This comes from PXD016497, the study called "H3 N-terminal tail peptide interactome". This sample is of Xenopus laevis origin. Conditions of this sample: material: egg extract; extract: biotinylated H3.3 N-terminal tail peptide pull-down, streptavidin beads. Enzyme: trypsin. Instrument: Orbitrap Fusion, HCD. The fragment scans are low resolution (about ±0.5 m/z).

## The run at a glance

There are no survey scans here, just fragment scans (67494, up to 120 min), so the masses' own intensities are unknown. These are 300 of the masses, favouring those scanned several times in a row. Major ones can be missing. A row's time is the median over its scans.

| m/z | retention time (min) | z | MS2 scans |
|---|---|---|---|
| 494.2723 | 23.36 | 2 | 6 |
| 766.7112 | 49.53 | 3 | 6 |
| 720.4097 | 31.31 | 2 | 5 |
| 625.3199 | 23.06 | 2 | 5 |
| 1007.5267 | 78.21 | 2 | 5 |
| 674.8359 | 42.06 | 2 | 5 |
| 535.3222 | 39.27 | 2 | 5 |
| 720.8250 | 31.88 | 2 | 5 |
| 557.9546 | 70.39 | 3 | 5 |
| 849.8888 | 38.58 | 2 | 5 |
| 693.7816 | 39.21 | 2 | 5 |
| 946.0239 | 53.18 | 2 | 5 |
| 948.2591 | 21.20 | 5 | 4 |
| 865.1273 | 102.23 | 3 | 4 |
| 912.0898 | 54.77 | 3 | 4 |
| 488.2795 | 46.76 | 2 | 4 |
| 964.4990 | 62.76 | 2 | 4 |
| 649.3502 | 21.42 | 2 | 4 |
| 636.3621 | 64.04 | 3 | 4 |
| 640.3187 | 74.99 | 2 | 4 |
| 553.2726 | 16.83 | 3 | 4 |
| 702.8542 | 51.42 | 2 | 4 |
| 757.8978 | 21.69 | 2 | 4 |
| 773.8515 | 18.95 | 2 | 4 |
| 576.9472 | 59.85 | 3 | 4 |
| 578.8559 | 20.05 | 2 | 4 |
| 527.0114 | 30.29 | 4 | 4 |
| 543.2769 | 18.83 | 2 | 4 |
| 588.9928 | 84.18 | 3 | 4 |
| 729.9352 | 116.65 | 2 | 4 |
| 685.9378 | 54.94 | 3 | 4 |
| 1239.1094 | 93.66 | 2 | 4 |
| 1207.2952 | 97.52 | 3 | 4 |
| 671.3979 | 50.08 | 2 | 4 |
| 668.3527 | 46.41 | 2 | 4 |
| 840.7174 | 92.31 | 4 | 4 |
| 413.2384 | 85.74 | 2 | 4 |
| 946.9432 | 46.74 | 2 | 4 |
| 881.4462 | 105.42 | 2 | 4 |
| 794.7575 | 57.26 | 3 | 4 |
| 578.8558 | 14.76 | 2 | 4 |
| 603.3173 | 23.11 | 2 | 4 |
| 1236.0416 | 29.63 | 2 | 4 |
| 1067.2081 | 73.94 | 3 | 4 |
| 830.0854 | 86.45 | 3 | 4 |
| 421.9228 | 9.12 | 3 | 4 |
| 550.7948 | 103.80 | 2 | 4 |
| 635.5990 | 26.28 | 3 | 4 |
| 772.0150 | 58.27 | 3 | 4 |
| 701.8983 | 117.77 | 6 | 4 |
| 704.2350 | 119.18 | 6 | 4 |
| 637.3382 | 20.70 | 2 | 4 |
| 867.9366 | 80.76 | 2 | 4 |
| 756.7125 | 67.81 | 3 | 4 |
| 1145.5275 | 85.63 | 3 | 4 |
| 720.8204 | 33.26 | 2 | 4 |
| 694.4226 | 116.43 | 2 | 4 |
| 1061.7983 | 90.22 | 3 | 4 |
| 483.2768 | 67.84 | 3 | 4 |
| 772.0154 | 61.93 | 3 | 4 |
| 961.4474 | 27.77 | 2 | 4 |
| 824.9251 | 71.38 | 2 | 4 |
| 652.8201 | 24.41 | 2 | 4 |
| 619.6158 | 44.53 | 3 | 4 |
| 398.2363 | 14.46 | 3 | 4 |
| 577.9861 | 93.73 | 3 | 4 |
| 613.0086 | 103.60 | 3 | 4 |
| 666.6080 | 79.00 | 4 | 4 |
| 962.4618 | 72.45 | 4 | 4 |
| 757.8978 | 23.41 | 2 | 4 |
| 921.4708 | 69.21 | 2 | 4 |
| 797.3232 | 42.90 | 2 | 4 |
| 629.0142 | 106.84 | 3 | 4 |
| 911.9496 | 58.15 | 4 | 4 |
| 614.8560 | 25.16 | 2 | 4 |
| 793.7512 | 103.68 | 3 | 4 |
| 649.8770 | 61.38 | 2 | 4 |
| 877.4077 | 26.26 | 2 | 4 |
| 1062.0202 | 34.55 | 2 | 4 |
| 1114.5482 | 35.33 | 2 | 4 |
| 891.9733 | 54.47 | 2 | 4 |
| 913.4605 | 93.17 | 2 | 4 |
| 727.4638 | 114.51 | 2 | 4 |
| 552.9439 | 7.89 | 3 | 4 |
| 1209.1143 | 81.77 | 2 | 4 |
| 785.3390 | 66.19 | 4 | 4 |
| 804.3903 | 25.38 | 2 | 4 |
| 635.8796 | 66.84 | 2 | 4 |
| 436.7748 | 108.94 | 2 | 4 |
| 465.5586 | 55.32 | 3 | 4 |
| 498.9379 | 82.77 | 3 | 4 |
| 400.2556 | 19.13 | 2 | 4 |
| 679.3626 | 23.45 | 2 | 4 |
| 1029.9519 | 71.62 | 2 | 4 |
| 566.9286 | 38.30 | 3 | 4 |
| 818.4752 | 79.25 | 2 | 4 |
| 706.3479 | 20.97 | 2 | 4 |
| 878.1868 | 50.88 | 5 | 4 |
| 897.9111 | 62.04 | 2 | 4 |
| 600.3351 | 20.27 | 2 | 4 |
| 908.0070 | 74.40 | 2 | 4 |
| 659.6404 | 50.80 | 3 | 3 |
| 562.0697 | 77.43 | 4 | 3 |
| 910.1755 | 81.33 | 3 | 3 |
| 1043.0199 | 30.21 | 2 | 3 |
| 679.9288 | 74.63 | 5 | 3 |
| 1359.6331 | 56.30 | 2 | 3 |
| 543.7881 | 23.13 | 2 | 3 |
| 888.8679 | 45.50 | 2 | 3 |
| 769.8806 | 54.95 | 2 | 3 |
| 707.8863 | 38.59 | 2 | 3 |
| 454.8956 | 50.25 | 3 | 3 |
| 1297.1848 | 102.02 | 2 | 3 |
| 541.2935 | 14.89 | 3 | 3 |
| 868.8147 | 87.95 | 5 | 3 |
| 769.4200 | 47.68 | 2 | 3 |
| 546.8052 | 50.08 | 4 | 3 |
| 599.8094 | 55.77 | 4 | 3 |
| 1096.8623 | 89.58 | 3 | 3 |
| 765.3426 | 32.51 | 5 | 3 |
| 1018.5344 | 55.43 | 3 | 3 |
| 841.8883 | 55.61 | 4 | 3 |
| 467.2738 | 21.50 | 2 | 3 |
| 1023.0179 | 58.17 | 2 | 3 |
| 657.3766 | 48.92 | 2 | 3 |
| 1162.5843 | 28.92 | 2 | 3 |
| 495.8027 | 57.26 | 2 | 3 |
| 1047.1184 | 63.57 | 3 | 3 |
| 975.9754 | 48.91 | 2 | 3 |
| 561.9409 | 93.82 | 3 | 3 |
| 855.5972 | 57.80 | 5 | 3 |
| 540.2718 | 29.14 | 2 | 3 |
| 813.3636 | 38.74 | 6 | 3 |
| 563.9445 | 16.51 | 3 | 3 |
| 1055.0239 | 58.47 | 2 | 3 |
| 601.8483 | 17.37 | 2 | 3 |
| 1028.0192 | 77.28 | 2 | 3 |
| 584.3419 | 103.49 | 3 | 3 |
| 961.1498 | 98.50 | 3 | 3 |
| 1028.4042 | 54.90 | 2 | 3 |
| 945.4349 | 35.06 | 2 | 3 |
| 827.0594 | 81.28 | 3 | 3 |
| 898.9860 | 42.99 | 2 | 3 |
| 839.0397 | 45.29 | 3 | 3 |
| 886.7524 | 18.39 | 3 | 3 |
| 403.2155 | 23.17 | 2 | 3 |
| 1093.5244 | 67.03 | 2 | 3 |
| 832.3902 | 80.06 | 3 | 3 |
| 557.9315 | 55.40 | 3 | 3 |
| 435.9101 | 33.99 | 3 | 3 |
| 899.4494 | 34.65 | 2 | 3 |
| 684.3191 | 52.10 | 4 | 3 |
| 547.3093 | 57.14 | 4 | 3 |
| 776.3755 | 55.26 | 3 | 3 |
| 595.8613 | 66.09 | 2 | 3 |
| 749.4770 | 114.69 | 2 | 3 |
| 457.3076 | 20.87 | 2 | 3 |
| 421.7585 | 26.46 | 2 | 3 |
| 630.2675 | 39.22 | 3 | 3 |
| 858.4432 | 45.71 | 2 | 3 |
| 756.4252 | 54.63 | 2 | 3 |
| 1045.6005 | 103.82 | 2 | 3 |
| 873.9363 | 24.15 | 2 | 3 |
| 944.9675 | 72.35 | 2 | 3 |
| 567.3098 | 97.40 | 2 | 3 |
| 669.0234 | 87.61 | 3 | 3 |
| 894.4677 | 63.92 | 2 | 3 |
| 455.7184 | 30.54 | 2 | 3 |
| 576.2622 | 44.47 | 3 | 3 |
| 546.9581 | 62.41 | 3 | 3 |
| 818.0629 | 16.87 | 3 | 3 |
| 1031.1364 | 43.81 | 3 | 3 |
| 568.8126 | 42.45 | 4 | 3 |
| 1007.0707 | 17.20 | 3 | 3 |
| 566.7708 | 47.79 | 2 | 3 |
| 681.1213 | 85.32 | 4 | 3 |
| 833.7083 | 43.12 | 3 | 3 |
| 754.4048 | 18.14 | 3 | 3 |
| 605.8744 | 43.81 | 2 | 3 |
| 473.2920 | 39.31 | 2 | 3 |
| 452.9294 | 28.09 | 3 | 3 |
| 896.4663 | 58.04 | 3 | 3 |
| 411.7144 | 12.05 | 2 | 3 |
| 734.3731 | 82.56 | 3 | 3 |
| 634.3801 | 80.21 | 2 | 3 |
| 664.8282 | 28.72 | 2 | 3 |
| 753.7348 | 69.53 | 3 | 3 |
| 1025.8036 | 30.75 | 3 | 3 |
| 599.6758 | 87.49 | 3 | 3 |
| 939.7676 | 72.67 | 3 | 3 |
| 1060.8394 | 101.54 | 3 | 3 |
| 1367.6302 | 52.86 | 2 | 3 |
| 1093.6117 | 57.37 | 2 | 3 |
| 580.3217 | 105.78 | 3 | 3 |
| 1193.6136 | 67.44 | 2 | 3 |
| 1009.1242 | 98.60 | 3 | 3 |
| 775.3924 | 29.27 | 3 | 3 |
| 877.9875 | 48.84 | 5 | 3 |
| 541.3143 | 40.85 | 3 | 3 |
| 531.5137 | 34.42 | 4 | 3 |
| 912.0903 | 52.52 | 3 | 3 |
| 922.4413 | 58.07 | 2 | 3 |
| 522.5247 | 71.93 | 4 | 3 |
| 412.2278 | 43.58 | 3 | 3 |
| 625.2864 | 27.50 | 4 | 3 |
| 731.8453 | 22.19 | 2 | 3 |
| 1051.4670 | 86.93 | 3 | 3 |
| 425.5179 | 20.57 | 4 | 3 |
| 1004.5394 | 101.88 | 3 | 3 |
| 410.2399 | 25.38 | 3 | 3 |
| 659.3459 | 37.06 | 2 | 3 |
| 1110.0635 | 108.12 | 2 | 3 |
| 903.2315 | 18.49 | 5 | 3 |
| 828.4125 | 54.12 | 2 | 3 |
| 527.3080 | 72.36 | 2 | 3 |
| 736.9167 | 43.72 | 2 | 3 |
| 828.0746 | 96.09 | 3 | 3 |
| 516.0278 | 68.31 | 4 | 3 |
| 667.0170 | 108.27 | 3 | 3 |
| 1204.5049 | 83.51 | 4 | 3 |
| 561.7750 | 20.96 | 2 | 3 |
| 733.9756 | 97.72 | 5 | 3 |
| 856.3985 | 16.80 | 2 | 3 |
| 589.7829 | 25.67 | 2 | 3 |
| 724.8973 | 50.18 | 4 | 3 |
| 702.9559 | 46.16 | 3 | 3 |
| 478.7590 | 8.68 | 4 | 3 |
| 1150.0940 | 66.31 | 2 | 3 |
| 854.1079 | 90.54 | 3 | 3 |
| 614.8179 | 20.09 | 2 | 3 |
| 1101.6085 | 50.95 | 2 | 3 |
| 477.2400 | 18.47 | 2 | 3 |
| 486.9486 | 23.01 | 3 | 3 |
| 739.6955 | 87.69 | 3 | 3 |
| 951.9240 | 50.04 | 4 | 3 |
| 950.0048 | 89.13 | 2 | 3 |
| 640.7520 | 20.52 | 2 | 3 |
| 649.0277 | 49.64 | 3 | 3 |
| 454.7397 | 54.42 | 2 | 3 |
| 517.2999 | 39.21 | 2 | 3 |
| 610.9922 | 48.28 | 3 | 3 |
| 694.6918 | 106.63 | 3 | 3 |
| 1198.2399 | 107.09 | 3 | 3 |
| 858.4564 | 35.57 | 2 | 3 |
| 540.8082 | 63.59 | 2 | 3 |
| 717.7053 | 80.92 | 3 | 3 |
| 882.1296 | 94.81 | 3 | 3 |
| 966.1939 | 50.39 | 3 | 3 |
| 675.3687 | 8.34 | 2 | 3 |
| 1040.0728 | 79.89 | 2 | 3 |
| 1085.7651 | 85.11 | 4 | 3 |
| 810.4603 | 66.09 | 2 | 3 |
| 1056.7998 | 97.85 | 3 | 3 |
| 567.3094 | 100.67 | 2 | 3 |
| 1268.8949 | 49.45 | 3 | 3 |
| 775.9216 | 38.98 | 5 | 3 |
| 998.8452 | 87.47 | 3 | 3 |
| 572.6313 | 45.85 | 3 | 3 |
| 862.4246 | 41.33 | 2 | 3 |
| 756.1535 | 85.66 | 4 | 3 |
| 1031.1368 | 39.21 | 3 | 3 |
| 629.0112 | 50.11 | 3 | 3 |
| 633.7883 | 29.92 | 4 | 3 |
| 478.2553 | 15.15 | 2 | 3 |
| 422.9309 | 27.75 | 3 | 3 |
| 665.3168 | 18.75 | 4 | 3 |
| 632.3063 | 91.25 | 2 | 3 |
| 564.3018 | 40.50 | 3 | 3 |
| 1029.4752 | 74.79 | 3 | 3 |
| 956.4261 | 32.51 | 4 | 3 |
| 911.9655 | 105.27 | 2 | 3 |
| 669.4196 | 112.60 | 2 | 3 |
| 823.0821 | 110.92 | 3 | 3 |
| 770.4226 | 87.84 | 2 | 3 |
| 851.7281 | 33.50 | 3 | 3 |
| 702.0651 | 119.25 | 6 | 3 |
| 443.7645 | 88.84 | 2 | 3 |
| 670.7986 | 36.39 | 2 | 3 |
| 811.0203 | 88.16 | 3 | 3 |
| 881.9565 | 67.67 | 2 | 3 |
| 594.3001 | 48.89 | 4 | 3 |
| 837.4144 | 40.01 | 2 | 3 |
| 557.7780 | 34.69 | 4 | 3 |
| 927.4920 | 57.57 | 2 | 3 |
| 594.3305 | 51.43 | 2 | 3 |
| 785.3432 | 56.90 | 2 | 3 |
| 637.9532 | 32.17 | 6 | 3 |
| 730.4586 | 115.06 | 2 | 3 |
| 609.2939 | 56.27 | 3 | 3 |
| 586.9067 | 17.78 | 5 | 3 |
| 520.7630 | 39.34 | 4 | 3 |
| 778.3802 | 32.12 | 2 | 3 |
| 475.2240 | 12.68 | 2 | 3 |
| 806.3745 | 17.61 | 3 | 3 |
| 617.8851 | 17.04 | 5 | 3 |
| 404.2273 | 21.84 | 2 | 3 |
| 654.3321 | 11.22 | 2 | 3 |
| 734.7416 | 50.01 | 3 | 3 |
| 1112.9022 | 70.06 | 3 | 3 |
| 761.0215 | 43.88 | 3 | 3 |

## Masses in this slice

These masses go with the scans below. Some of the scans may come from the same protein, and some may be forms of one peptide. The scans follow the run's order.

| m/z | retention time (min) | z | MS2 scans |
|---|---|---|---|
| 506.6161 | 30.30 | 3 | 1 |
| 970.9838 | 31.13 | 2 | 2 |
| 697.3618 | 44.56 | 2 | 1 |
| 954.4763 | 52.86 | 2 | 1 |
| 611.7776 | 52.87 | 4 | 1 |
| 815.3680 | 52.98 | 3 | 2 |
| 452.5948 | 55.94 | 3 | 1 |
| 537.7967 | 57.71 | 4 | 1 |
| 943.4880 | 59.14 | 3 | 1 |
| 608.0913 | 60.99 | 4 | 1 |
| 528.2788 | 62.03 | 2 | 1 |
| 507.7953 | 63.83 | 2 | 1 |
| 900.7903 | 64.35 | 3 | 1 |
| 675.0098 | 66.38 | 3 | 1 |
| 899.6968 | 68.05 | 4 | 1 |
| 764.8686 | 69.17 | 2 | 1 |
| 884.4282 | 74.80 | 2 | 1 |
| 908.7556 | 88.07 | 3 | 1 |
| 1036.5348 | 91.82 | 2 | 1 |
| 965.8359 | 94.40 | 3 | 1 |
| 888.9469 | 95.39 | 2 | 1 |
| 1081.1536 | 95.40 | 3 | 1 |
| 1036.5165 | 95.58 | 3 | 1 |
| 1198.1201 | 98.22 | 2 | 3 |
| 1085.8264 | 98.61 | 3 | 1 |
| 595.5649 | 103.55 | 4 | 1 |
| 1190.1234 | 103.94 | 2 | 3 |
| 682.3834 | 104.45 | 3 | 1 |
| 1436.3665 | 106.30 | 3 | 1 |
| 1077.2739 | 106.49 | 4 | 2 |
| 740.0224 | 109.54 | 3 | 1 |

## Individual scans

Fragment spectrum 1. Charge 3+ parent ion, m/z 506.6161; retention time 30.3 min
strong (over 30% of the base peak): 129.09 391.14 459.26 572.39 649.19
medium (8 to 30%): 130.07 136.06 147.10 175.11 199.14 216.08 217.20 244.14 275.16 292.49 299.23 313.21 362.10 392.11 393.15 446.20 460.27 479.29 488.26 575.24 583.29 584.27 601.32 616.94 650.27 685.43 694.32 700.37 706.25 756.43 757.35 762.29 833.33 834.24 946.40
Labelled peaks: 147.10: y(1), 275.16: y(2), 362.10: y(3), 459.26: y(4), 572.39: y(5), 685.43: y(6), 756.43: y(7), 391.14: b(3), 649.19: b(5), 762.29: b(6), 833.33: b(7), 946.40: b(8), 129.09: a(1) or y(1)-H2O, 392.11: b(3)+i, 460.27: y(4)+i, 650.27: b(5)+i, 757.35: y(7)+i, 834.24: b(7)+i
Sequence: RVC[Dioxidation]EEIAIIPSKK
Estimated probability: 40%

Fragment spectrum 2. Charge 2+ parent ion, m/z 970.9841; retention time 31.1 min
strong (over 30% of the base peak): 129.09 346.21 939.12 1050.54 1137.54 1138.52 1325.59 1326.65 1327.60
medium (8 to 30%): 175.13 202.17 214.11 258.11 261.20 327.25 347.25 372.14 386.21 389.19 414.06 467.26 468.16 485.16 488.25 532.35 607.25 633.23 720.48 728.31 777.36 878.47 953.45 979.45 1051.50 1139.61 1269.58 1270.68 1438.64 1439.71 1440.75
Labelled peaks: 346.21: y(3), 532.35: y(5), 633.23: y(6), 720.48: y(7), 777.36: y(8), 878.47: y(9), 979.45: y(10), 1050.54: y(11), 1137.54: y(12), 1325.59: y(14), 1438.64: y(15), 214.11: b(2), 129.09: y(1)-H2O, 258.11: y(2)-NH3, 485.16: b(5)-H2O, 1051.50: y(11)+i, 1138.52: y(12)+i, 1439.71: y(15)+i
Sequence: VNSTTIGMSATTGSTSVAQK
Estimated probability: 99%

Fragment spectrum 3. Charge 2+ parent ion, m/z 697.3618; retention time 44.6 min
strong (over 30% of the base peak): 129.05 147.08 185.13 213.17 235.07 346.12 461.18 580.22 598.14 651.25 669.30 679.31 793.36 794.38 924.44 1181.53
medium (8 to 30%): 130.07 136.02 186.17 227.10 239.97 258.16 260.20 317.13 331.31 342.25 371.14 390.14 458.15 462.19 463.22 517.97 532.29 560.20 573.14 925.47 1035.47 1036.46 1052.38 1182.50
Labelled peaks: 147.08: y(1), 260.20: y(2), 461.18: y(4), 793.36: y(7), 924.44: y(8), 1052.38: y(9), 1181.53: y(10), 213.17: b(2), 342.25: b(3), 129.05: y(1)-H2O, 1035.47: y(9)-NH3, 517.97: y(9)-H2O^2, 185.13: a(2), 462.19: y(4)+i, 794.38: y(7)+i, 925.47: y(8)+i, 1182.50: y(10)+i
Sequence: VIEQMGQFSNIK
Estimated probability: 99%

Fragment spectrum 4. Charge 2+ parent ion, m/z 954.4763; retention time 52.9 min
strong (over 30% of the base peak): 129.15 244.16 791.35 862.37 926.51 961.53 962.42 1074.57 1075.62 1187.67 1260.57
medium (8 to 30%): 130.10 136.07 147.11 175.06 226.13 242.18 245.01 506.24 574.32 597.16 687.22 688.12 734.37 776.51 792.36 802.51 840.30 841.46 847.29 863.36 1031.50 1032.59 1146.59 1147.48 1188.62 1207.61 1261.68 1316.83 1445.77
Labelled peaks: 175.06: y(1), 734.37: y(7), 791.35: y(8), 862.37: y(9), 961.53: y(10), 1074.57: y(11), 1187.67: y(12), 1316.83: y(13), 1445.77: y(14), 244.16: b(2)-H2O, 574.32: b(5)-H2O, 1146.59: a(11), 792.36: y(8)+i, 863.36: y(9)+i, 962.42: y(10)+i, 1075.62: y(11)+i, 1188.62: y(12)+i
Sequence: FNNSEELIVAGSQSGSLR
Estimated probability: 99%

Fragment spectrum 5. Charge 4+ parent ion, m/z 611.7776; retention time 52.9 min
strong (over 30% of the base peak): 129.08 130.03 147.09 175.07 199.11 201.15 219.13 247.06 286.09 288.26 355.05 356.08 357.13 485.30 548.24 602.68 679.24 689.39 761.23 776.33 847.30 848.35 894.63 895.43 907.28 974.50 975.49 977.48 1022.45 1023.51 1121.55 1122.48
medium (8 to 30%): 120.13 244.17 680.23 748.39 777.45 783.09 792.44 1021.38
Labelled peaks: 175.07: y(1), 288.26: y(2), 548.24: y(4), 679.24: y(5), 792.44: y(6), 907.28: y(7), 1022.45: y(8), 894.63: y(15)^2, 748.39: y(19)^3, 1121.55: y(9) or y(19)^2, 1023.51: y(8)+i
Sequence: MAETSHPPNDDKVDDIMMELR
Estimated probability: 99%

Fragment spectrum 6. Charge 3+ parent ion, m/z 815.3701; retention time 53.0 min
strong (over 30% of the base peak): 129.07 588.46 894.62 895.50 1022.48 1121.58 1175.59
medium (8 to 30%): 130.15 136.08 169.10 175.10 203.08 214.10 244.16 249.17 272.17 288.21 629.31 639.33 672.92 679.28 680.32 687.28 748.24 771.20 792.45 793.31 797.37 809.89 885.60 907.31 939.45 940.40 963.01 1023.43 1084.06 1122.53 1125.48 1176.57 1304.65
Same neutral mass as scan 5, in a different charge state and at about the same time. Recurring here: that scan's y(1), y(2), y(5), y(6), y(7), y(8), y(15)^2 and y(19)^3.
Labelled peaks: 175.10: y(1), 288.21: y(2), 679.28: y(5), 792.45: y(6), 907.31: y(7), 1022.48: y(8), 1121.58: y(9), 797.37: y(13)^2, 894.62: y(15)^2, 963.01: y(16)^2, 748.24: y(19)^3, 203.08: b(2), 885.60: y(15)-H2O^2, 639.33: b(6)-H2O, 629.31: a(6), 1023.43: y(8)+i, 1122.53: y(9)+i
Sequence: MAETSHPPNDDKVDDIMMELR
Estimated probability: 99%

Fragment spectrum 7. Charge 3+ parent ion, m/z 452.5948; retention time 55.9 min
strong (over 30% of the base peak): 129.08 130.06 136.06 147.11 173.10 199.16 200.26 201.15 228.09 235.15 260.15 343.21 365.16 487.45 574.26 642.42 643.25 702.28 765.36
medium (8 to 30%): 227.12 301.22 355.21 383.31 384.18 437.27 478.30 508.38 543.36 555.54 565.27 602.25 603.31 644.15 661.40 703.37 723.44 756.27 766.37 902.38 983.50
Labelled peaks: 147.11: y(1), 260.15: y(2), 602.25: y(6), 765.36: y(7), 383.31: y(7)^2, 902.38: y(8), 508.38: y(9)^2, 565.27: y(10)^2, 227.12: b(2), 129.08: y(1)-H2O, 437.27: b(4)-NH3, 199.16: a(2), 136.06: immonium Y
Sequence: LLNLHYGGLDIK
Estimated probability: 99%

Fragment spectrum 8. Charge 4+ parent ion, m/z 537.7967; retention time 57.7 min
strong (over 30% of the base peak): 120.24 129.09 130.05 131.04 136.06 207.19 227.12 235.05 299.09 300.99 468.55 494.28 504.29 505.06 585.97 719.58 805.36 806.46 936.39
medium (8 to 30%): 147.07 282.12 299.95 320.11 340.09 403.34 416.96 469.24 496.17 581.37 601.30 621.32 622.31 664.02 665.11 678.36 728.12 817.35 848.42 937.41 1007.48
Labelled peaks: 147.07: y(1), 601.30: y(5), 805.36: y(7), 403.34: y(7)^2, 936.39: y(8), 1007.48: y(9), 504.29: y(9)^2, 585.97: y(10)^2, 664.02: y(12)^2, 728.12: y(13)^2, 581.37: b(5), 129.09: y(1)-H2O, 136.06: immonium Y, 806.46: y(7)+i, 937.41: y(8)+i
Sequence: LKPELLQGVYAMGFNRPSK
Estimated probability: 99%

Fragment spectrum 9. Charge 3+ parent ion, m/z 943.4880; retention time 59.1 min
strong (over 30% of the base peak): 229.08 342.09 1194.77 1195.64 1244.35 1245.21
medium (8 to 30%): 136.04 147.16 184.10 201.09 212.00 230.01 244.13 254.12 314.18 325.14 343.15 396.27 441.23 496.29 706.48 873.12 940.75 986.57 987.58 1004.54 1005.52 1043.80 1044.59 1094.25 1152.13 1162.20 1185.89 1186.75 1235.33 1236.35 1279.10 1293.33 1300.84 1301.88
Labelled peaks: 147.16: y(1), 496.29: y(4), 706.48: y(6), 1004.54: y(9), 873.12: y(15)^2, 1043.80: y(18)^2, 1094.25: y(19)^2, 1194.77: y(21)^2, 1244.35: y(22)^2, 1300.84: y(23)^2, 229.08: b(2), 342.09: b(3), 441.23: b(4), 1235.33: y(22)-H2O^2, 212.00: b(2)-NH3, 325.14: b(3)-NH3, 1195.64: b(11)-H2O, 201.09: a(2), 314.18: a(3), 986.57: y(17)^2 or y(9)-H2O, 136.04: immonium Y, 1005.52: y(9)+i
Sequence: NNLVSNTNQVEVLQRDPNSPLYSVK
Estimated probability: 90%

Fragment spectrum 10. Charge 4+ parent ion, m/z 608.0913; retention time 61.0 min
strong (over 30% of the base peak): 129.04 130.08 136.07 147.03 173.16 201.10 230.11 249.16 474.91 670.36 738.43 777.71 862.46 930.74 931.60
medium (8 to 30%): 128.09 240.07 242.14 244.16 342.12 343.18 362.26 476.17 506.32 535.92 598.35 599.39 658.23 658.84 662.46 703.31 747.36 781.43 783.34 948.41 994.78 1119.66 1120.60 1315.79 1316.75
Labelled peaks: 147.03: y(1), 506.32: y(4), 747.36: y(7), 862.46: y(8), 1119.66: y(10), 1315.79: y(12), 658.84: y(12)^2, 930.74: y(17)^2, 994.78: y(18)^2, 777.71: y(21)^3, 201.10: b(2), 129.04: y(1)-H2O, 173.16: a(2)
Sequence: VTQLKPGENFPVEKDAGILFVK
Estimated probability: 99%

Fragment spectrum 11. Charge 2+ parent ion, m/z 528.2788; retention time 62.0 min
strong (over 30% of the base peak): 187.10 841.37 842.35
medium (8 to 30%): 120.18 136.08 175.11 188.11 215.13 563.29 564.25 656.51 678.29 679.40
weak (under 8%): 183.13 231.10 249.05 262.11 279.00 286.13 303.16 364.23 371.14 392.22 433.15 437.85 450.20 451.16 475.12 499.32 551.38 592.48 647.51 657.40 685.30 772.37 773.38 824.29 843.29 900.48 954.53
Labelled peaks: 175.11: y(1), 303.16: y(2), 450.20: y(3), 563.29: y(4), 678.29: y(5), 841.37: y(6), 954.53: y(7), 215.13: b(2), 286.13: y(2)-NH3, 433.15: y(3)-NH3, 824.29: y(6)-NH3, 475.12: b(4)-H2O, 187.10: a(2), 120.18: immonium F, 136.08: immonium Y, 451.16: y(3)+i, 564.25: y(4)+i, 679.40: y(5)+i, 842.35: y(6)+i
Sequence: TIYDIFQR
Estimated probability: 85%
Also possible: TIYDLFQR [15%]
The sequence fits with Ile and with Leu.

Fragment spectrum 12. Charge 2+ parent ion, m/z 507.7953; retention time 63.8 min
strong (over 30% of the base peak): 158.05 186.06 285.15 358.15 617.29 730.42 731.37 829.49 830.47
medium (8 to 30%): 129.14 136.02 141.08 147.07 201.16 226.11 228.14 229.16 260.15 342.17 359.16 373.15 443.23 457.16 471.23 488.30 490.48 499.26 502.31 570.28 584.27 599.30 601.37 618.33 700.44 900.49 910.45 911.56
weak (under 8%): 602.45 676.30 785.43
Labelled peaks: 147.07: y(1), 260.15: y(2), 373.15: y(3), 488.30: y(4), 617.29: y(5), 730.42: y(6), 829.49: y(7), 900.49: y(8), 186.06: b(2), 285.15: b(3), 129.14: y(1)-H2O, 471.23: y(4)-NH3, 599.30: y(5)-H2O, 158.05: a(2), 731.37: y(6)+i
Sequence: NAVLEDLLK
Estimated probability: 99%

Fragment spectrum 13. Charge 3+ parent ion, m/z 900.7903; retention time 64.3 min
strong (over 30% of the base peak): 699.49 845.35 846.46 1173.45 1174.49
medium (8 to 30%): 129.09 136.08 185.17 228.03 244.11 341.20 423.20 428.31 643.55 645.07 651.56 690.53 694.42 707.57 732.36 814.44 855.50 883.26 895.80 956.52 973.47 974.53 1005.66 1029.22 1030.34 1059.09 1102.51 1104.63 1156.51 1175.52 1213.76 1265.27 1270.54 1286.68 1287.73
Labelled peaks: 845.35: y(8), 423.20: y(8)^2, 973.47: y(9), 1102.51: y(10), 1173.45: y(11), 129.09: b(2)^2, 651.56: b(11)^2, 244.11: y(2)-H2O, 956.52: y(9)-NH3, 1156.51: y(11)-NH3, 1213.76: y(22)-H2O^2, 855.50: b(15)-H2O^2, 1286.68: y(12) or y(23)^2, 846.46: y(8)+i, 974.53: y(9)+i, 1174.49: y(11)+i
Sequence: QKEVNEQFAINLIAEQPVNESGSR
Estimated probability: 90%

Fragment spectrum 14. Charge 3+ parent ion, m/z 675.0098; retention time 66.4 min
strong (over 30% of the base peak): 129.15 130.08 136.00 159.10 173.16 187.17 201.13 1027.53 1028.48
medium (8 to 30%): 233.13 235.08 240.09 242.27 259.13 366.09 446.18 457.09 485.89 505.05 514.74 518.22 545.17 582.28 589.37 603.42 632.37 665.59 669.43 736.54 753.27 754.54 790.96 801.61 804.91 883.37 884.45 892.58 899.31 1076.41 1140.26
Labelled peaks: 518.22: y(4), 589.37: y(5), 883.37: y(7), 242.27: b(4)^2, 582.28: b(5), 669.43: b(6), 457.09: b(8)^2, 1027.53: b(9), 514.74: b(9)^2, 753.27: b(13)^2, 259.13: y(2)-H2O, 136.00: immonium Y, 1028.48: b(9)+i
Sequence: VRINVSQDDIMYALKEE
Estimated probability: 99%

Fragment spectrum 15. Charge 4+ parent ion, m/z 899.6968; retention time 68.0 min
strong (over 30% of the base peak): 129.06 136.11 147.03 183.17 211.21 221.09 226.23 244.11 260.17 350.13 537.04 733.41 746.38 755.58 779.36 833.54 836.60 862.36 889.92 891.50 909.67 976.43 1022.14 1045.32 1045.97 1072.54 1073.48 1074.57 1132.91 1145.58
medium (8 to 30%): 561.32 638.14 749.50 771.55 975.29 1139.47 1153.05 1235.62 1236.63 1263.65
Labelled peaks: 147.03: y(1), 260.17: y(2), 561.32: y(5), 733.41: y(7), 862.36: y(8), 1072.54: y(10), 1235.62: y(11), 909.67: y(16)^2, 1045.32: y(28)^3, 221.09: b(2), 350.13: b(3), 833.54: b(15)^2, 889.92: b(16)^2, 129.06: y(1)-H2O, 136.11: immonium Y, 1073.48: y(10)+i
Sequence: YGEIAANNHLEDHNSLPKPLFYPLEGDTAEIK
Estimated probability: 90%

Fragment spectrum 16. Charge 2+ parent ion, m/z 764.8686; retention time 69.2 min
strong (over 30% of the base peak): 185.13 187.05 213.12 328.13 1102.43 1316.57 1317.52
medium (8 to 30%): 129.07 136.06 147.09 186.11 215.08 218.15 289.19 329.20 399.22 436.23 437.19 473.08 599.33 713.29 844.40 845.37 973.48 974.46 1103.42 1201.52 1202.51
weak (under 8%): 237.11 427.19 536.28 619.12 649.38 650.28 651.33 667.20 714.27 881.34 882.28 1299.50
Labelled peaks: 147.09: y(1), 218.15: y(2), 289.19: y(3), 436.23: y(4), 599.33: y(5), 713.29: y(6), 844.40: y(7), 973.48: y(8), 1102.43: y(9), 1201.52: y(10), 1316.57: y(11), 213.12: b(2), 328.13: b(3), 427.19: b(4), 129.07: y(1)-H2O, 1299.50: y(11)-NH3, 667.20: b(6)-H2O, 185.13: a(2), 399.22: a(4), 136.06: immonium Y, 714.27: y(6)+i, 845.37: y(7)+i, 974.46: y(8)+i, 1103.42: y(9)+i, 1202.51: y(10)+i, 1317.52: y(11)+i
Sequence: LVDVEEMNYFAAK
Estimated probability: 99%

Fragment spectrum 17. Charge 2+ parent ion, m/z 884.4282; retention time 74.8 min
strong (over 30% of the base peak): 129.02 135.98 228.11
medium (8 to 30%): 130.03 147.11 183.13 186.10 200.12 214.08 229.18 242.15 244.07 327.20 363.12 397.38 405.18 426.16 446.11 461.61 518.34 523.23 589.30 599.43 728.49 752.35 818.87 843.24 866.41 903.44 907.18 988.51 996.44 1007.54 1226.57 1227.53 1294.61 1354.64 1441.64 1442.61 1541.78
Against scan 14, this peptide measures about 255.17 Da lighter. Recurring here: scan 14's y(4) and y(5). Moved by the same mass: that scan's b(5) to 327.20 (b(3) here).
Labelled peaks: 405.18: y(3), 518.34: y(4), 589.30: y(5), 752.35: y(6), 996.44: y(8), 1226.57: y(10), 1354.64: y(11), 1441.64: y(12), 228.11: b(2), 327.20: b(3), 866.41: y(7)-NH3, 818.87: y(14)-H2O^2, 200.12: a(2), 988.51: a(9), 135.98: immonium Y, 1227.53: y(10)+i, 1442.61: y(12)+i
Sequence: INVSQDDIMYALKEE
Estimated probability: 99%

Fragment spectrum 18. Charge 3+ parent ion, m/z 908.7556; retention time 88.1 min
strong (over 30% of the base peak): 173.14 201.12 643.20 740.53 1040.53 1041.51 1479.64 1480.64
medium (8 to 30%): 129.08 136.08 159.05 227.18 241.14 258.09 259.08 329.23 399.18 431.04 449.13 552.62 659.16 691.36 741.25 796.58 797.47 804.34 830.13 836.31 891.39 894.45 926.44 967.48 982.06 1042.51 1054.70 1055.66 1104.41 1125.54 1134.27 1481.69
Labelled peaks: 449.13: y(4), 691.36: y(6), 804.34: y(7), 967.48: y(8), 1104.41: y(9), 552.62: y(9)^2, 1479.64: y(12), 740.53: y(12)^2, 926.44: y(15)^2, 1134.27: y(19)^2, 201.12: b(2), 329.23: b(3), 129.08: y(1)-H2O, 173.14: a(2), 136.08: immonium Y, 1480.64: y(12)+i
Sequence: SLQESAEEEELPMFHYIEINGMK
Estimated probability: 99%

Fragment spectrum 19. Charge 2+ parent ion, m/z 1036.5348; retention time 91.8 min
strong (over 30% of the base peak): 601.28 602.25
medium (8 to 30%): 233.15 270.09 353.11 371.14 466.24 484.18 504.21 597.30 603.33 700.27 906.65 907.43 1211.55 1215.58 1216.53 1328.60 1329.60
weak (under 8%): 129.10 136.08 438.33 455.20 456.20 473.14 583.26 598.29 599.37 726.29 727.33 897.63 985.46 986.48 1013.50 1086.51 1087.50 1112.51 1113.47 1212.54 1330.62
Labelled peaks: 504.21: y(4), 601.28: y(5), 700.27: y(6), 985.46: y(9), 1086.51: y(10), 1215.58: y(11), 1328.60: y(12), 906.65: y(17)^2, 986.48: b(9), 1087.50: b(10), 129.10: y(1)-H2O, 583.26: y(5)-H2O, 484.18: y(9)-H2O^2, 599.37: y(11)-H2O^2, 897.63: y(17)-H2O^2, 726.29: b(7)-H2O, 233.15: a(2), 602.25: y(5)+i, 1216.53: y(11)+i, 1329.60: y(12)+i
Sequence: LFPGDTIIETGEVVPPMEK
Estimated probability: 90%

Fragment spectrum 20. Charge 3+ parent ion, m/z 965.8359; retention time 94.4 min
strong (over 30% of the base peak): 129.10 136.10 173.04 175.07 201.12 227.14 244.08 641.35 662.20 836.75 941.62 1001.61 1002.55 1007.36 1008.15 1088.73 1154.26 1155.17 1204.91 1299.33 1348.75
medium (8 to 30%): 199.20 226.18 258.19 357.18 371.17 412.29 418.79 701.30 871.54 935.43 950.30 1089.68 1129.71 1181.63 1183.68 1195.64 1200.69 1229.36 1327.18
Labelled peaks: 175.07: y(1), 1001.61: y(9), 1129.71: y(10), 1200.69: y(11), 836.75: y(15)^2, 950.30: y(17)^2, 1007.36: y(18)^2, 1088.73: y(19)^2, 1154.26: y(20)^2, 1204.91: y(21)^2, 201.12: b(2), 357.18: b(4), 1183.68: y(11)-NH3, 1195.64: y(21)-H2O^2, 173.04: a(2), 136.10: immonium Y, 1002.55: y(9)+i
Sequence: SIVGMTMYNQVTQEIAKPSELLTSVR
Estimated probability: 90%

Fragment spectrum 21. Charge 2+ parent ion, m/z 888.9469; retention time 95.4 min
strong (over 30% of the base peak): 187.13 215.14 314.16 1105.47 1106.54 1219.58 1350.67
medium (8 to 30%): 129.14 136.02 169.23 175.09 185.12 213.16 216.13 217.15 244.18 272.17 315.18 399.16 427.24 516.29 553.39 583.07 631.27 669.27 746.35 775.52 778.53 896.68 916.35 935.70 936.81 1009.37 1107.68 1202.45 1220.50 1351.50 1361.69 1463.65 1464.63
Labelled peaks: 175.09: y(1), 516.29: y(4), 631.27: y(5), 746.35: y(6), 1105.47: y(9), 553.39: y(9)^2, 1219.58: y(10), 1350.67: y(11), 1463.65: y(12), 215.14: b(2), 314.16: b(3), 427.24: b(4), 916.35: b(8), 1202.45: y(10)-NH3, 187.13: a(2), 1106.54: y(9)+i, 1220.50: y(10)+i, 1351.50: y(11)+i, 1464.63: y(12)+i
Sequence: TIVLMNPFDDDLVER
Estimated probability: 99%

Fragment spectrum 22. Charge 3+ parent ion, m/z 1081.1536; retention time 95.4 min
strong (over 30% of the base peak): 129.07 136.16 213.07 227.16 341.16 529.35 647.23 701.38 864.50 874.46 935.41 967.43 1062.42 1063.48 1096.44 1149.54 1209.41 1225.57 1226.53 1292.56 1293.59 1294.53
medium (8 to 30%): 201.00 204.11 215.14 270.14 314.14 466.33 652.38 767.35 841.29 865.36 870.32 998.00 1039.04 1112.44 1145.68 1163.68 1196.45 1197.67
Labelled peaks: 204.11: y(2), 652.38: y(5), 767.35: y(6), 967.43: y(8), 1096.44: y(9), 1292.56: y(11), 1062.42: b(9), 1225.57: b(10), 129.07: y(1)-H2O, 314.14: b(3)-NH3, 701.38: b(6)-H2O, 466.33: y(4) or b(8)-H2O^2, 136.16: immonium Y, 1063.48: b(9)+i, 1226.53: b(10)+i, 1293.59: y(11)+i
Sequence: KSDLFQDDLYPDTAGPDAPVEAEDWFDGK
Estimated probability: 90%

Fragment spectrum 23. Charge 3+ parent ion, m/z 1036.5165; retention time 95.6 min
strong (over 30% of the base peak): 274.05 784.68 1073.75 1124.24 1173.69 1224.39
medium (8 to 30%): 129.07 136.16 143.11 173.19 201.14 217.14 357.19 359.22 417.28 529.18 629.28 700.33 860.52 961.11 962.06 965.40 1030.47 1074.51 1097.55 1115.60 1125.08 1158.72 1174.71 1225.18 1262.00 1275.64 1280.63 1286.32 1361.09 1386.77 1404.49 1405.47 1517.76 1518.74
Labelled peaks: 1275.64: y(11), 1404.49: y(12), 1517.76: y(13), 1073.75: y(19)^2, 1124.24: y(20)^2, 1173.69: y(21)^2, 1224.39: y(22)^2, 1280.63: y(23)^2, 1361.09: y(25)^2, 217.14: b(2), 274.05: b(3), 860.52: b(9), 129.07: y(1)-H2O, 201.14: y(2)-NH3, 700.33: y(6)-NH3, 529.18: b(6)-H2O, 1097.55: b(12)-H2O, 359.22: y(6)^2 or a(4), 1386.77: b(26)-H2O^2 or y(12)-H2O, 1405.47: y(12)+i
Sequence: SEGIGCITVTPGDFVLIEGENEERPFVAK isolated at M+1
Estimated probability: 90%

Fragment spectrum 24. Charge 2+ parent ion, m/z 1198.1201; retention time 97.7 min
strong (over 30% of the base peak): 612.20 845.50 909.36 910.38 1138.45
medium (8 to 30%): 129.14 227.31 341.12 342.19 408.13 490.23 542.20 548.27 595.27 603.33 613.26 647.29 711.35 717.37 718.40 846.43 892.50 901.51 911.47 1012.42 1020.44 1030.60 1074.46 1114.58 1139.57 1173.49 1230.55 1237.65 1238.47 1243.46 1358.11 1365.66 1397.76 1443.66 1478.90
Labelled peaks: 408.13: y(3), 612.20: y(5), 711.35: y(6), 909.36: y(8), 1138.45: y(10), 1237.65: y(11), 1365.66: y(12), 1478.90: y(13), 227.31: b(2), 342.19: b(3), 603.33: b(6), 1030.60: b(10), 129.14: y(1)-H2O, 595.27: y(5)-NH3, 892.50: y(8)-NH3, 1020.44: y(9)-NH3, 1012.42: b(10)-H2O, 613.26: y(5)+i, 910.38: y(8)+i, 1139.57: y(10)+i, 1238.47: y(11)+i
Sequence: LLDFGGLSNLQVTQPTVGM[Oxidation]NFK
Estimated probability: 99%

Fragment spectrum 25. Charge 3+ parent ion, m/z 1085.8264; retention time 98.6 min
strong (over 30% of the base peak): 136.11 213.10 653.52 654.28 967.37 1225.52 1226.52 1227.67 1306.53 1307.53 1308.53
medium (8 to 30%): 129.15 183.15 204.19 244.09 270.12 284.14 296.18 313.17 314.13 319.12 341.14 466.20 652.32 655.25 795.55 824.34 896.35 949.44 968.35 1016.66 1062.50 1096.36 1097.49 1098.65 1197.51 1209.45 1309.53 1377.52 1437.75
Labelled peaks: 204.19: y(2), 319.12: y(3), 466.20: y(4), 652.32: y(5), 896.35: y(7), 967.37: y(8), 1096.36: y(9), 1209.45: y(10), 1306.53: y(11), 654.28: y(11)^2, 1377.52: y(12), 795.55: y(14)^2, 824.34: y(15)^2, 296.18: b(5)^2, 949.44: b(8), 1062.50: b(9), 1225.52: b(10), 1437.75: b(12), 129.15: y(1)-H2O, 313.17: b(3)-H2O, 314.13: b(3)-NH3, 1197.51: a(10), 136.11: immonium Y, 968.35: y(8)+i, 1226.52: b(10)+i, 1307.53: y(11)+i
Sequence: KSDLFQDDLYPDTAGPDAPIEAEDWFDGK
Estimated probability: 99%

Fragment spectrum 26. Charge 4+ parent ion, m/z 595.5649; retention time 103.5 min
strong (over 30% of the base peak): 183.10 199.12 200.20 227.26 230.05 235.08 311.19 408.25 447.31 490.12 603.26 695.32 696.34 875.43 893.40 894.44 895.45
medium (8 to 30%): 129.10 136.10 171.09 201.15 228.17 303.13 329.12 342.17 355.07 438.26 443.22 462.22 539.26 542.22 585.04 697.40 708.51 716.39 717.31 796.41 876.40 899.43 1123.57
Relative to scan 24, the neutral mass is about 16.00 Da lighter. The peaks in common include that scan's b(2), b(3), b(6) and y(3). Shifted by that mass: scan 24's y(6) to 695.32, y(8) to 893.40.
Labelled peaks: 408.25: y(3), 539.26: y(4), 695.32: y(6), 796.41: y(7), 893.40: y(8), 447.31: y(8)^2, 227.26: b(2), 342.17: b(3), 603.26: b(6), 716.39: b(7), 129.10: y(1)-H2O, 875.43: y(8)-H2O, 899.43: b(9)-H2O, 199.12: a(2), 696.34: y(6)+i
Sequence: LLDFGGLSNLQVTQPTVGMNFK
Estimated probability: 90%

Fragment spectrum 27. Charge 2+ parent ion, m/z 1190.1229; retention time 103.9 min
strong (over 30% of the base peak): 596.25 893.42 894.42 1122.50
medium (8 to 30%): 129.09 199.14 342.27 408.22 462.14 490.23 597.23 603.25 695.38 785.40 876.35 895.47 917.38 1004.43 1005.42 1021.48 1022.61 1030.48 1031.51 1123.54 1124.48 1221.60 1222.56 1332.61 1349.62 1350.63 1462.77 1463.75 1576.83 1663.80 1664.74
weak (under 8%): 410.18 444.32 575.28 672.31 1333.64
Same neutral mass as scan 26, at another charge and at about the same time. The peaks in common include scan 26's b(3), b(6), y(3), y(6) and y(8).
Labelled peaks: 408.22: y(3), 596.25: y(5), 695.38: y(6), 893.42: y(8), 1021.48: y(9), 1122.50: y(10), 1221.60: y(11), 1349.62: y(12), 1462.77: y(13), 1576.83: y(14), 1663.80: y(15), 342.27: b(3), 603.25: b(6), 917.38: b(9), 1030.48: b(10), 129.09: y(1)-H2O, 876.35: y(8)-NH3, 1004.43: y(9)-NH3, 1332.61: y(12)-NH3, 785.40: b(8)-H2O, 199.14: a(2), 575.28: a(6), 597.23: y(5)+i, 894.42: y(8)+i, 1005.42: y(9)-NH3+i, 1031.51: b(10)+i, 1123.54: y(10)+i, 1222.56: y(11)+i, 1333.64: y(12)-NH3+i, 1463.75: y(13)+i
Sequence: LLDFGGLSNLQVTQPTVGMNFK
Estimated probability: 99%

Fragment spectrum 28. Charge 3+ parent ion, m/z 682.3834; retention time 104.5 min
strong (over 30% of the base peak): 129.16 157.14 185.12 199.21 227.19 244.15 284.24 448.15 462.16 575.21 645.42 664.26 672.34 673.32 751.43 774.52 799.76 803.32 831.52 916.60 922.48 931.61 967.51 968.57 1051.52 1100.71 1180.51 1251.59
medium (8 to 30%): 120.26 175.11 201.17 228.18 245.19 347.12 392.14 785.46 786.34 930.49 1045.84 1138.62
Labelled peaks: 175.11: y(1), 462.16: y(3), 575.21: y(4), 803.32: y(6), 916.60: y(7), 672.34: b(6), 785.46: b(7)
Sequence: KETTVLLVDELDLLWTR isolated at M+1
Estimated probability: 99%

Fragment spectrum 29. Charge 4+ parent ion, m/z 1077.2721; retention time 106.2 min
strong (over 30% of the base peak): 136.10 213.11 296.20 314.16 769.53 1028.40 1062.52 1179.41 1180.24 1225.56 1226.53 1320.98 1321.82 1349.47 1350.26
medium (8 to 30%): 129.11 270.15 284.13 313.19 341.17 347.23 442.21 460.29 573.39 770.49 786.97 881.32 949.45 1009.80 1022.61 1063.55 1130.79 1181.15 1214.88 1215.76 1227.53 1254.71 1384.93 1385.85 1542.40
Relative to scan 25, this peptide measures about 1050.60 Da heavier. The peaks in common include scan 25's b(5)^2, b(8), b(9) and b(10). Shifted by that mass, divided by the ion's charge: that scan's y(2) to 1254.71 (y(12) here), y(11)^2 to 1179.41 (y(21)^2 here), y(15)^2 to 1349.47 (y(25)^2 here).
Labelled peaks: 347.23: y(3), 460.29: y(4), 573.39: y(5), 769.53: y(7), 1254.71: y(12), 1009.80: y(18)^2, 1130.79: y(20)^2, 1179.41: y(21)^2, 1214.88: y(22)^2, 1349.47: y(25)^2, 1384.93: y(26)^2, 296.20: b(5)^2, 949.45: b(8), 1062.52: b(9), 1225.56: b(10), 129.11: y(1)-H2O, 442.21: y(4)-H2O, 313.19: b(3)-H2O, 314.16: b(3)-NH3, 1320.98: y(24)^2 or b(36)^3, 136.10: immonium Y, 770.49: y(7)+i, 1063.55: b(9)+i, 1226.53: b(10)+i
Sequence: KSDLFQDDLYPDTAGPDAPIEAEDWFDGKNADPVLISLK
Estimated probability: 90%

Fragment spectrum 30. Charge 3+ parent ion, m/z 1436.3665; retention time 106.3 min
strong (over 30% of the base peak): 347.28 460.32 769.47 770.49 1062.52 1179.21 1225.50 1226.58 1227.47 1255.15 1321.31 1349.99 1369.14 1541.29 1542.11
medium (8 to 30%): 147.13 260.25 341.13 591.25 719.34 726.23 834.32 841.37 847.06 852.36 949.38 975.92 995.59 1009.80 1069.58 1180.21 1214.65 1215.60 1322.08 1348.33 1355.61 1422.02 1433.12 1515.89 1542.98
Labelled peaks: 147.13: y(1), 260.25: y(2), 347.28: y(3), 460.32: y(4), 769.47: y(7), 1069.58: y(10), 1009.80: y(18)^2, 1179.21: y(21)^2, 1214.65: y(22)^2, 995.59: y(28)^3, 1541.29: y(29)^2, 591.25: b(5), 719.34: b(6), 834.32: b(7), 949.38: b(8), 1062.52: b(9), 1225.50: b(10), 975.92: b(18)^2, 1349.99: b(37)^3, 770.49: y(7)+i
Sequence: KSDLFQDDLYPDTAGPDAPIEAEDWFDGKNADPVLISLK isolated at M+1
Estimated probability: 90%

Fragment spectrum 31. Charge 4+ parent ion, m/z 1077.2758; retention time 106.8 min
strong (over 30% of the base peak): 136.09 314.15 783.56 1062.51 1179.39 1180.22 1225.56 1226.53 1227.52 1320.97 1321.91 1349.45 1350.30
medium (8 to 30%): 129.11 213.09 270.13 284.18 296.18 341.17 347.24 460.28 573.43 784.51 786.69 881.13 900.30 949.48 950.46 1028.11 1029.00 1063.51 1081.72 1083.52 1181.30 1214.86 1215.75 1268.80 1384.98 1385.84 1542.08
Compared with scan 22, the neutral mass is about 1064.64 Da heavier. Recurring here: that scan's b(9) and b(10). Moved by the same mass: that scan's y(2) to 1268.80 (y(12) here).
Labelled peaks: 347.24: y(3), 460.28: y(4), 573.43: y(5), 783.56: y(7), 1083.52: y(10), 1268.80: y(12), 1179.39: y(21)^2, 786.69: y(21)^3, 1214.86: y(22)^2, 881.13: y(24)^3, 1349.45: y(25)^2, 1384.98: y(26)^2, 1028.11: y(29)^3, 296.18: b(5)^2, 949.48: b(8), 1062.51: b(9), 1225.56: b(10), 129.11: y(1)-H2O, 314.15: b(3)-NH3, 1320.97: y(24)^2 or b(36)^3, 136.09: immonium Y, 784.51: y(7)+i, 950.46: b(8)+i, 1063.51: b(9)+i, 1226.53: b(10)+i
Sequence: KSDLFQDDLYPDTAGPDAPVEAEDWFDGKNADPILISLK
Estimated probability: 90%

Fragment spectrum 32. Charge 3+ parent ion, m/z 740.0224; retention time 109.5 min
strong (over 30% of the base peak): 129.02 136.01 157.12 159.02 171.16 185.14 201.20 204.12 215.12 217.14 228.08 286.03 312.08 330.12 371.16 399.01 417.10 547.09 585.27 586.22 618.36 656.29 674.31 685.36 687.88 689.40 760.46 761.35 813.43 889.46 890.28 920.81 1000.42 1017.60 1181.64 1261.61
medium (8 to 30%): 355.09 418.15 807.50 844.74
Labelled peaks: 204.12: y(2), 618.36: y(6), 689.40: y(7), 760.46: y(8), 889.46: y(9), 1017.60: y(10), 1261.61: y(12), 215.12: b(2), 330.12: b(3), 417.10: b(4), 674.31: b(6), 585.27: b(5)-H2O, 656.29: b(6)-H2O or b(12)-H2O^2, 159.02: immonium W, 761.35: y(8)+i, 890.28: y(9)+i
Sequence: [Acetyl]-ATDSWALAVDEQEAAAETLGK
Estimated probability: 99%

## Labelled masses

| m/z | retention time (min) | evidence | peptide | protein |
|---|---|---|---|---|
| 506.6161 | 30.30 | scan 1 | RVC[Dioxidation]EEIAIIPSKK (only a guess) | Small ribosomal subunit protein eS17 (A0A974HR99), if the peptide is right |
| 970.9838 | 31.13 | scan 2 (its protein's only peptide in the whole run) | VNSTTIGMSATTGSTSVAQK | Poly [ADP-ribose] polymerase (A0A974HQF0) (rests on one peptide) |
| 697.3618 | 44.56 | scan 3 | VIEQMGQFSNIK | ddx19b.L |
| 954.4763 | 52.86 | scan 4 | FNNSEELIVAGSQSGSLR | katnb1 |
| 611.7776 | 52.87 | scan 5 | MAETSHPPNDDKVDDIMMELR | coro1c.S |
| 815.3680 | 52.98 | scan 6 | MAETSHPPNDDKVDDIMMELR | coro1c.S |
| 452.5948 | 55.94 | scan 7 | LLNLHYGGLDIK | orc1.L |
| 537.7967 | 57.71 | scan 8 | LKPELLQGVYAMGFNRPSK | ddx19b.L |
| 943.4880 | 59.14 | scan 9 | NNLVSNTNQVEVLQRDPNSPLYSVK | ddx19b.L |
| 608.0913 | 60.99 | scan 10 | VTQLKPGENFPVEKDAGILFVK | orc1.L |
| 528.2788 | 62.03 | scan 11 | TIYDIFQR | Long-chain-fatty-acid--CoA ligase (A0A974DRT2) |
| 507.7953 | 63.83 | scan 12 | NAVLEDLLK | Long-chain-fatty-acid--CoA ligase (A0A974DRT2) |
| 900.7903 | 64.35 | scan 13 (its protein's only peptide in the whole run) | QKEVNEQFAINLIAEQPVNESGSR | ndufs6.S (rests on one peptide) |
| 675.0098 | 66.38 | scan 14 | VRINVSQDDIMYALKEE | orc1.L |
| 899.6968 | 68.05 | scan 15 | YGEIAANNHLEDHNSLPKPLFYPLEGDTAEIK | orc1.L |
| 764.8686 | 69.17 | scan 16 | LVDVEEMNYFAAK | Long-chain-fatty-acid--CoA ligase (A0A974DRT2) |
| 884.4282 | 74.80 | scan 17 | INVSQDDIMYALKEE | orc1.L |
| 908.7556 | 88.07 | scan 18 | SLQESAEEEELPMFHYIEINGMK | orc1.L |
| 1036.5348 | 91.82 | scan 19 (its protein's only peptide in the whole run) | LFPGDTIIETGEVVPPMEK | NADH dehydrogenase [ubiquinone] 1 beta subcomplex subunit 6 (A0A974DTB2) (rests on one peptide) |
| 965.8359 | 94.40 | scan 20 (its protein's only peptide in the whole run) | SIVGMTMYNQVTQEIAKPSELLTSVR | nckap1 (rests on one peptide) |
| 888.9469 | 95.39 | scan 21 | TIVLMNPFDDDLVER | Long-chain-fatty-acid--CoA ligase (A0A974DRT2) |
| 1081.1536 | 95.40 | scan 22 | KSDLFQDDLYPDTAGPDAPVEAEDWFDGK | a variant or close relative of coro1c.S |
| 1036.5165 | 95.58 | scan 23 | SEGIGCITVTPGDFVLIEGENEERPFVAK isolated at M+1 | orc1.L |
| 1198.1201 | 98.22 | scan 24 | LLDFGGLSNLQVTQPTVGM[Oxidation]NFK | Small ribosomal subunit protein eS17 (A0A974HR99) |
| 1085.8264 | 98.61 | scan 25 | KSDLFQDDLYPDTAGPDAPIEAEDWFDGK | coro1c.S |
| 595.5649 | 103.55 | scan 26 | LLDFGGLSNLQVTQPTVGMNFK | Small ribosomal subunit protein eS17 (A0A974HR99) |
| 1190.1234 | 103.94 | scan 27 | LLDFGGLSNLQVTQPTVGMNFK | Small ribosomal subunit protein eS17 (A0A974HR99) |
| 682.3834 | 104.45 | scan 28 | KETTVLLVDELDLLWTR isolated at M+1 | orc1.L |
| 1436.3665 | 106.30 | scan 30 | KSDLFQDDLYPDTAGPDAPIEAEDWFDGKNADPVLISLK isolated at M+1 | coro1c.S |
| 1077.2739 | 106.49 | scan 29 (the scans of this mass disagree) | KSDLFQDDLYPDTAGPDAPIEAEDWFDGKNADPVLISLK | coro1c.S |
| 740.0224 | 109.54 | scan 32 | [Acetyl]-ATDSWALAVDEQEAAAETLGK | ddx19b.L |

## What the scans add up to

- Scans 3, 8, 9 and 32: 4 peptides of RNA helicase (ddx19b.L, A0A974CHH4). These scans cover residues 2-22, 78-102, 109-127 and 191-202 of its 488 residues.
- Scans 5, 6, 22, 25, 29, 30 and 31: 5 peptides of Coronin (coro1c.S, Q9PWG8) or of its close relatives.
- Scans 7, 10, 14, 15, 17, 18, 23 and 28: 8 peptides of Origin recognition complex subunit 1 (orc1.L, P70049). These scans cover residues 27-67, 135-156, 175-206, 576-598, 638-654 and 870-886 of its 886 residues.
- Scans 11, 12, 16 and 21: 4 peptides of Long-chain-fatty-acid--CoA ligase (XELAEV_18009125mg, A0A974DRT2). These scans cover residues 91-98, 223-237, 517-529 and 658-666 of its 728 residues.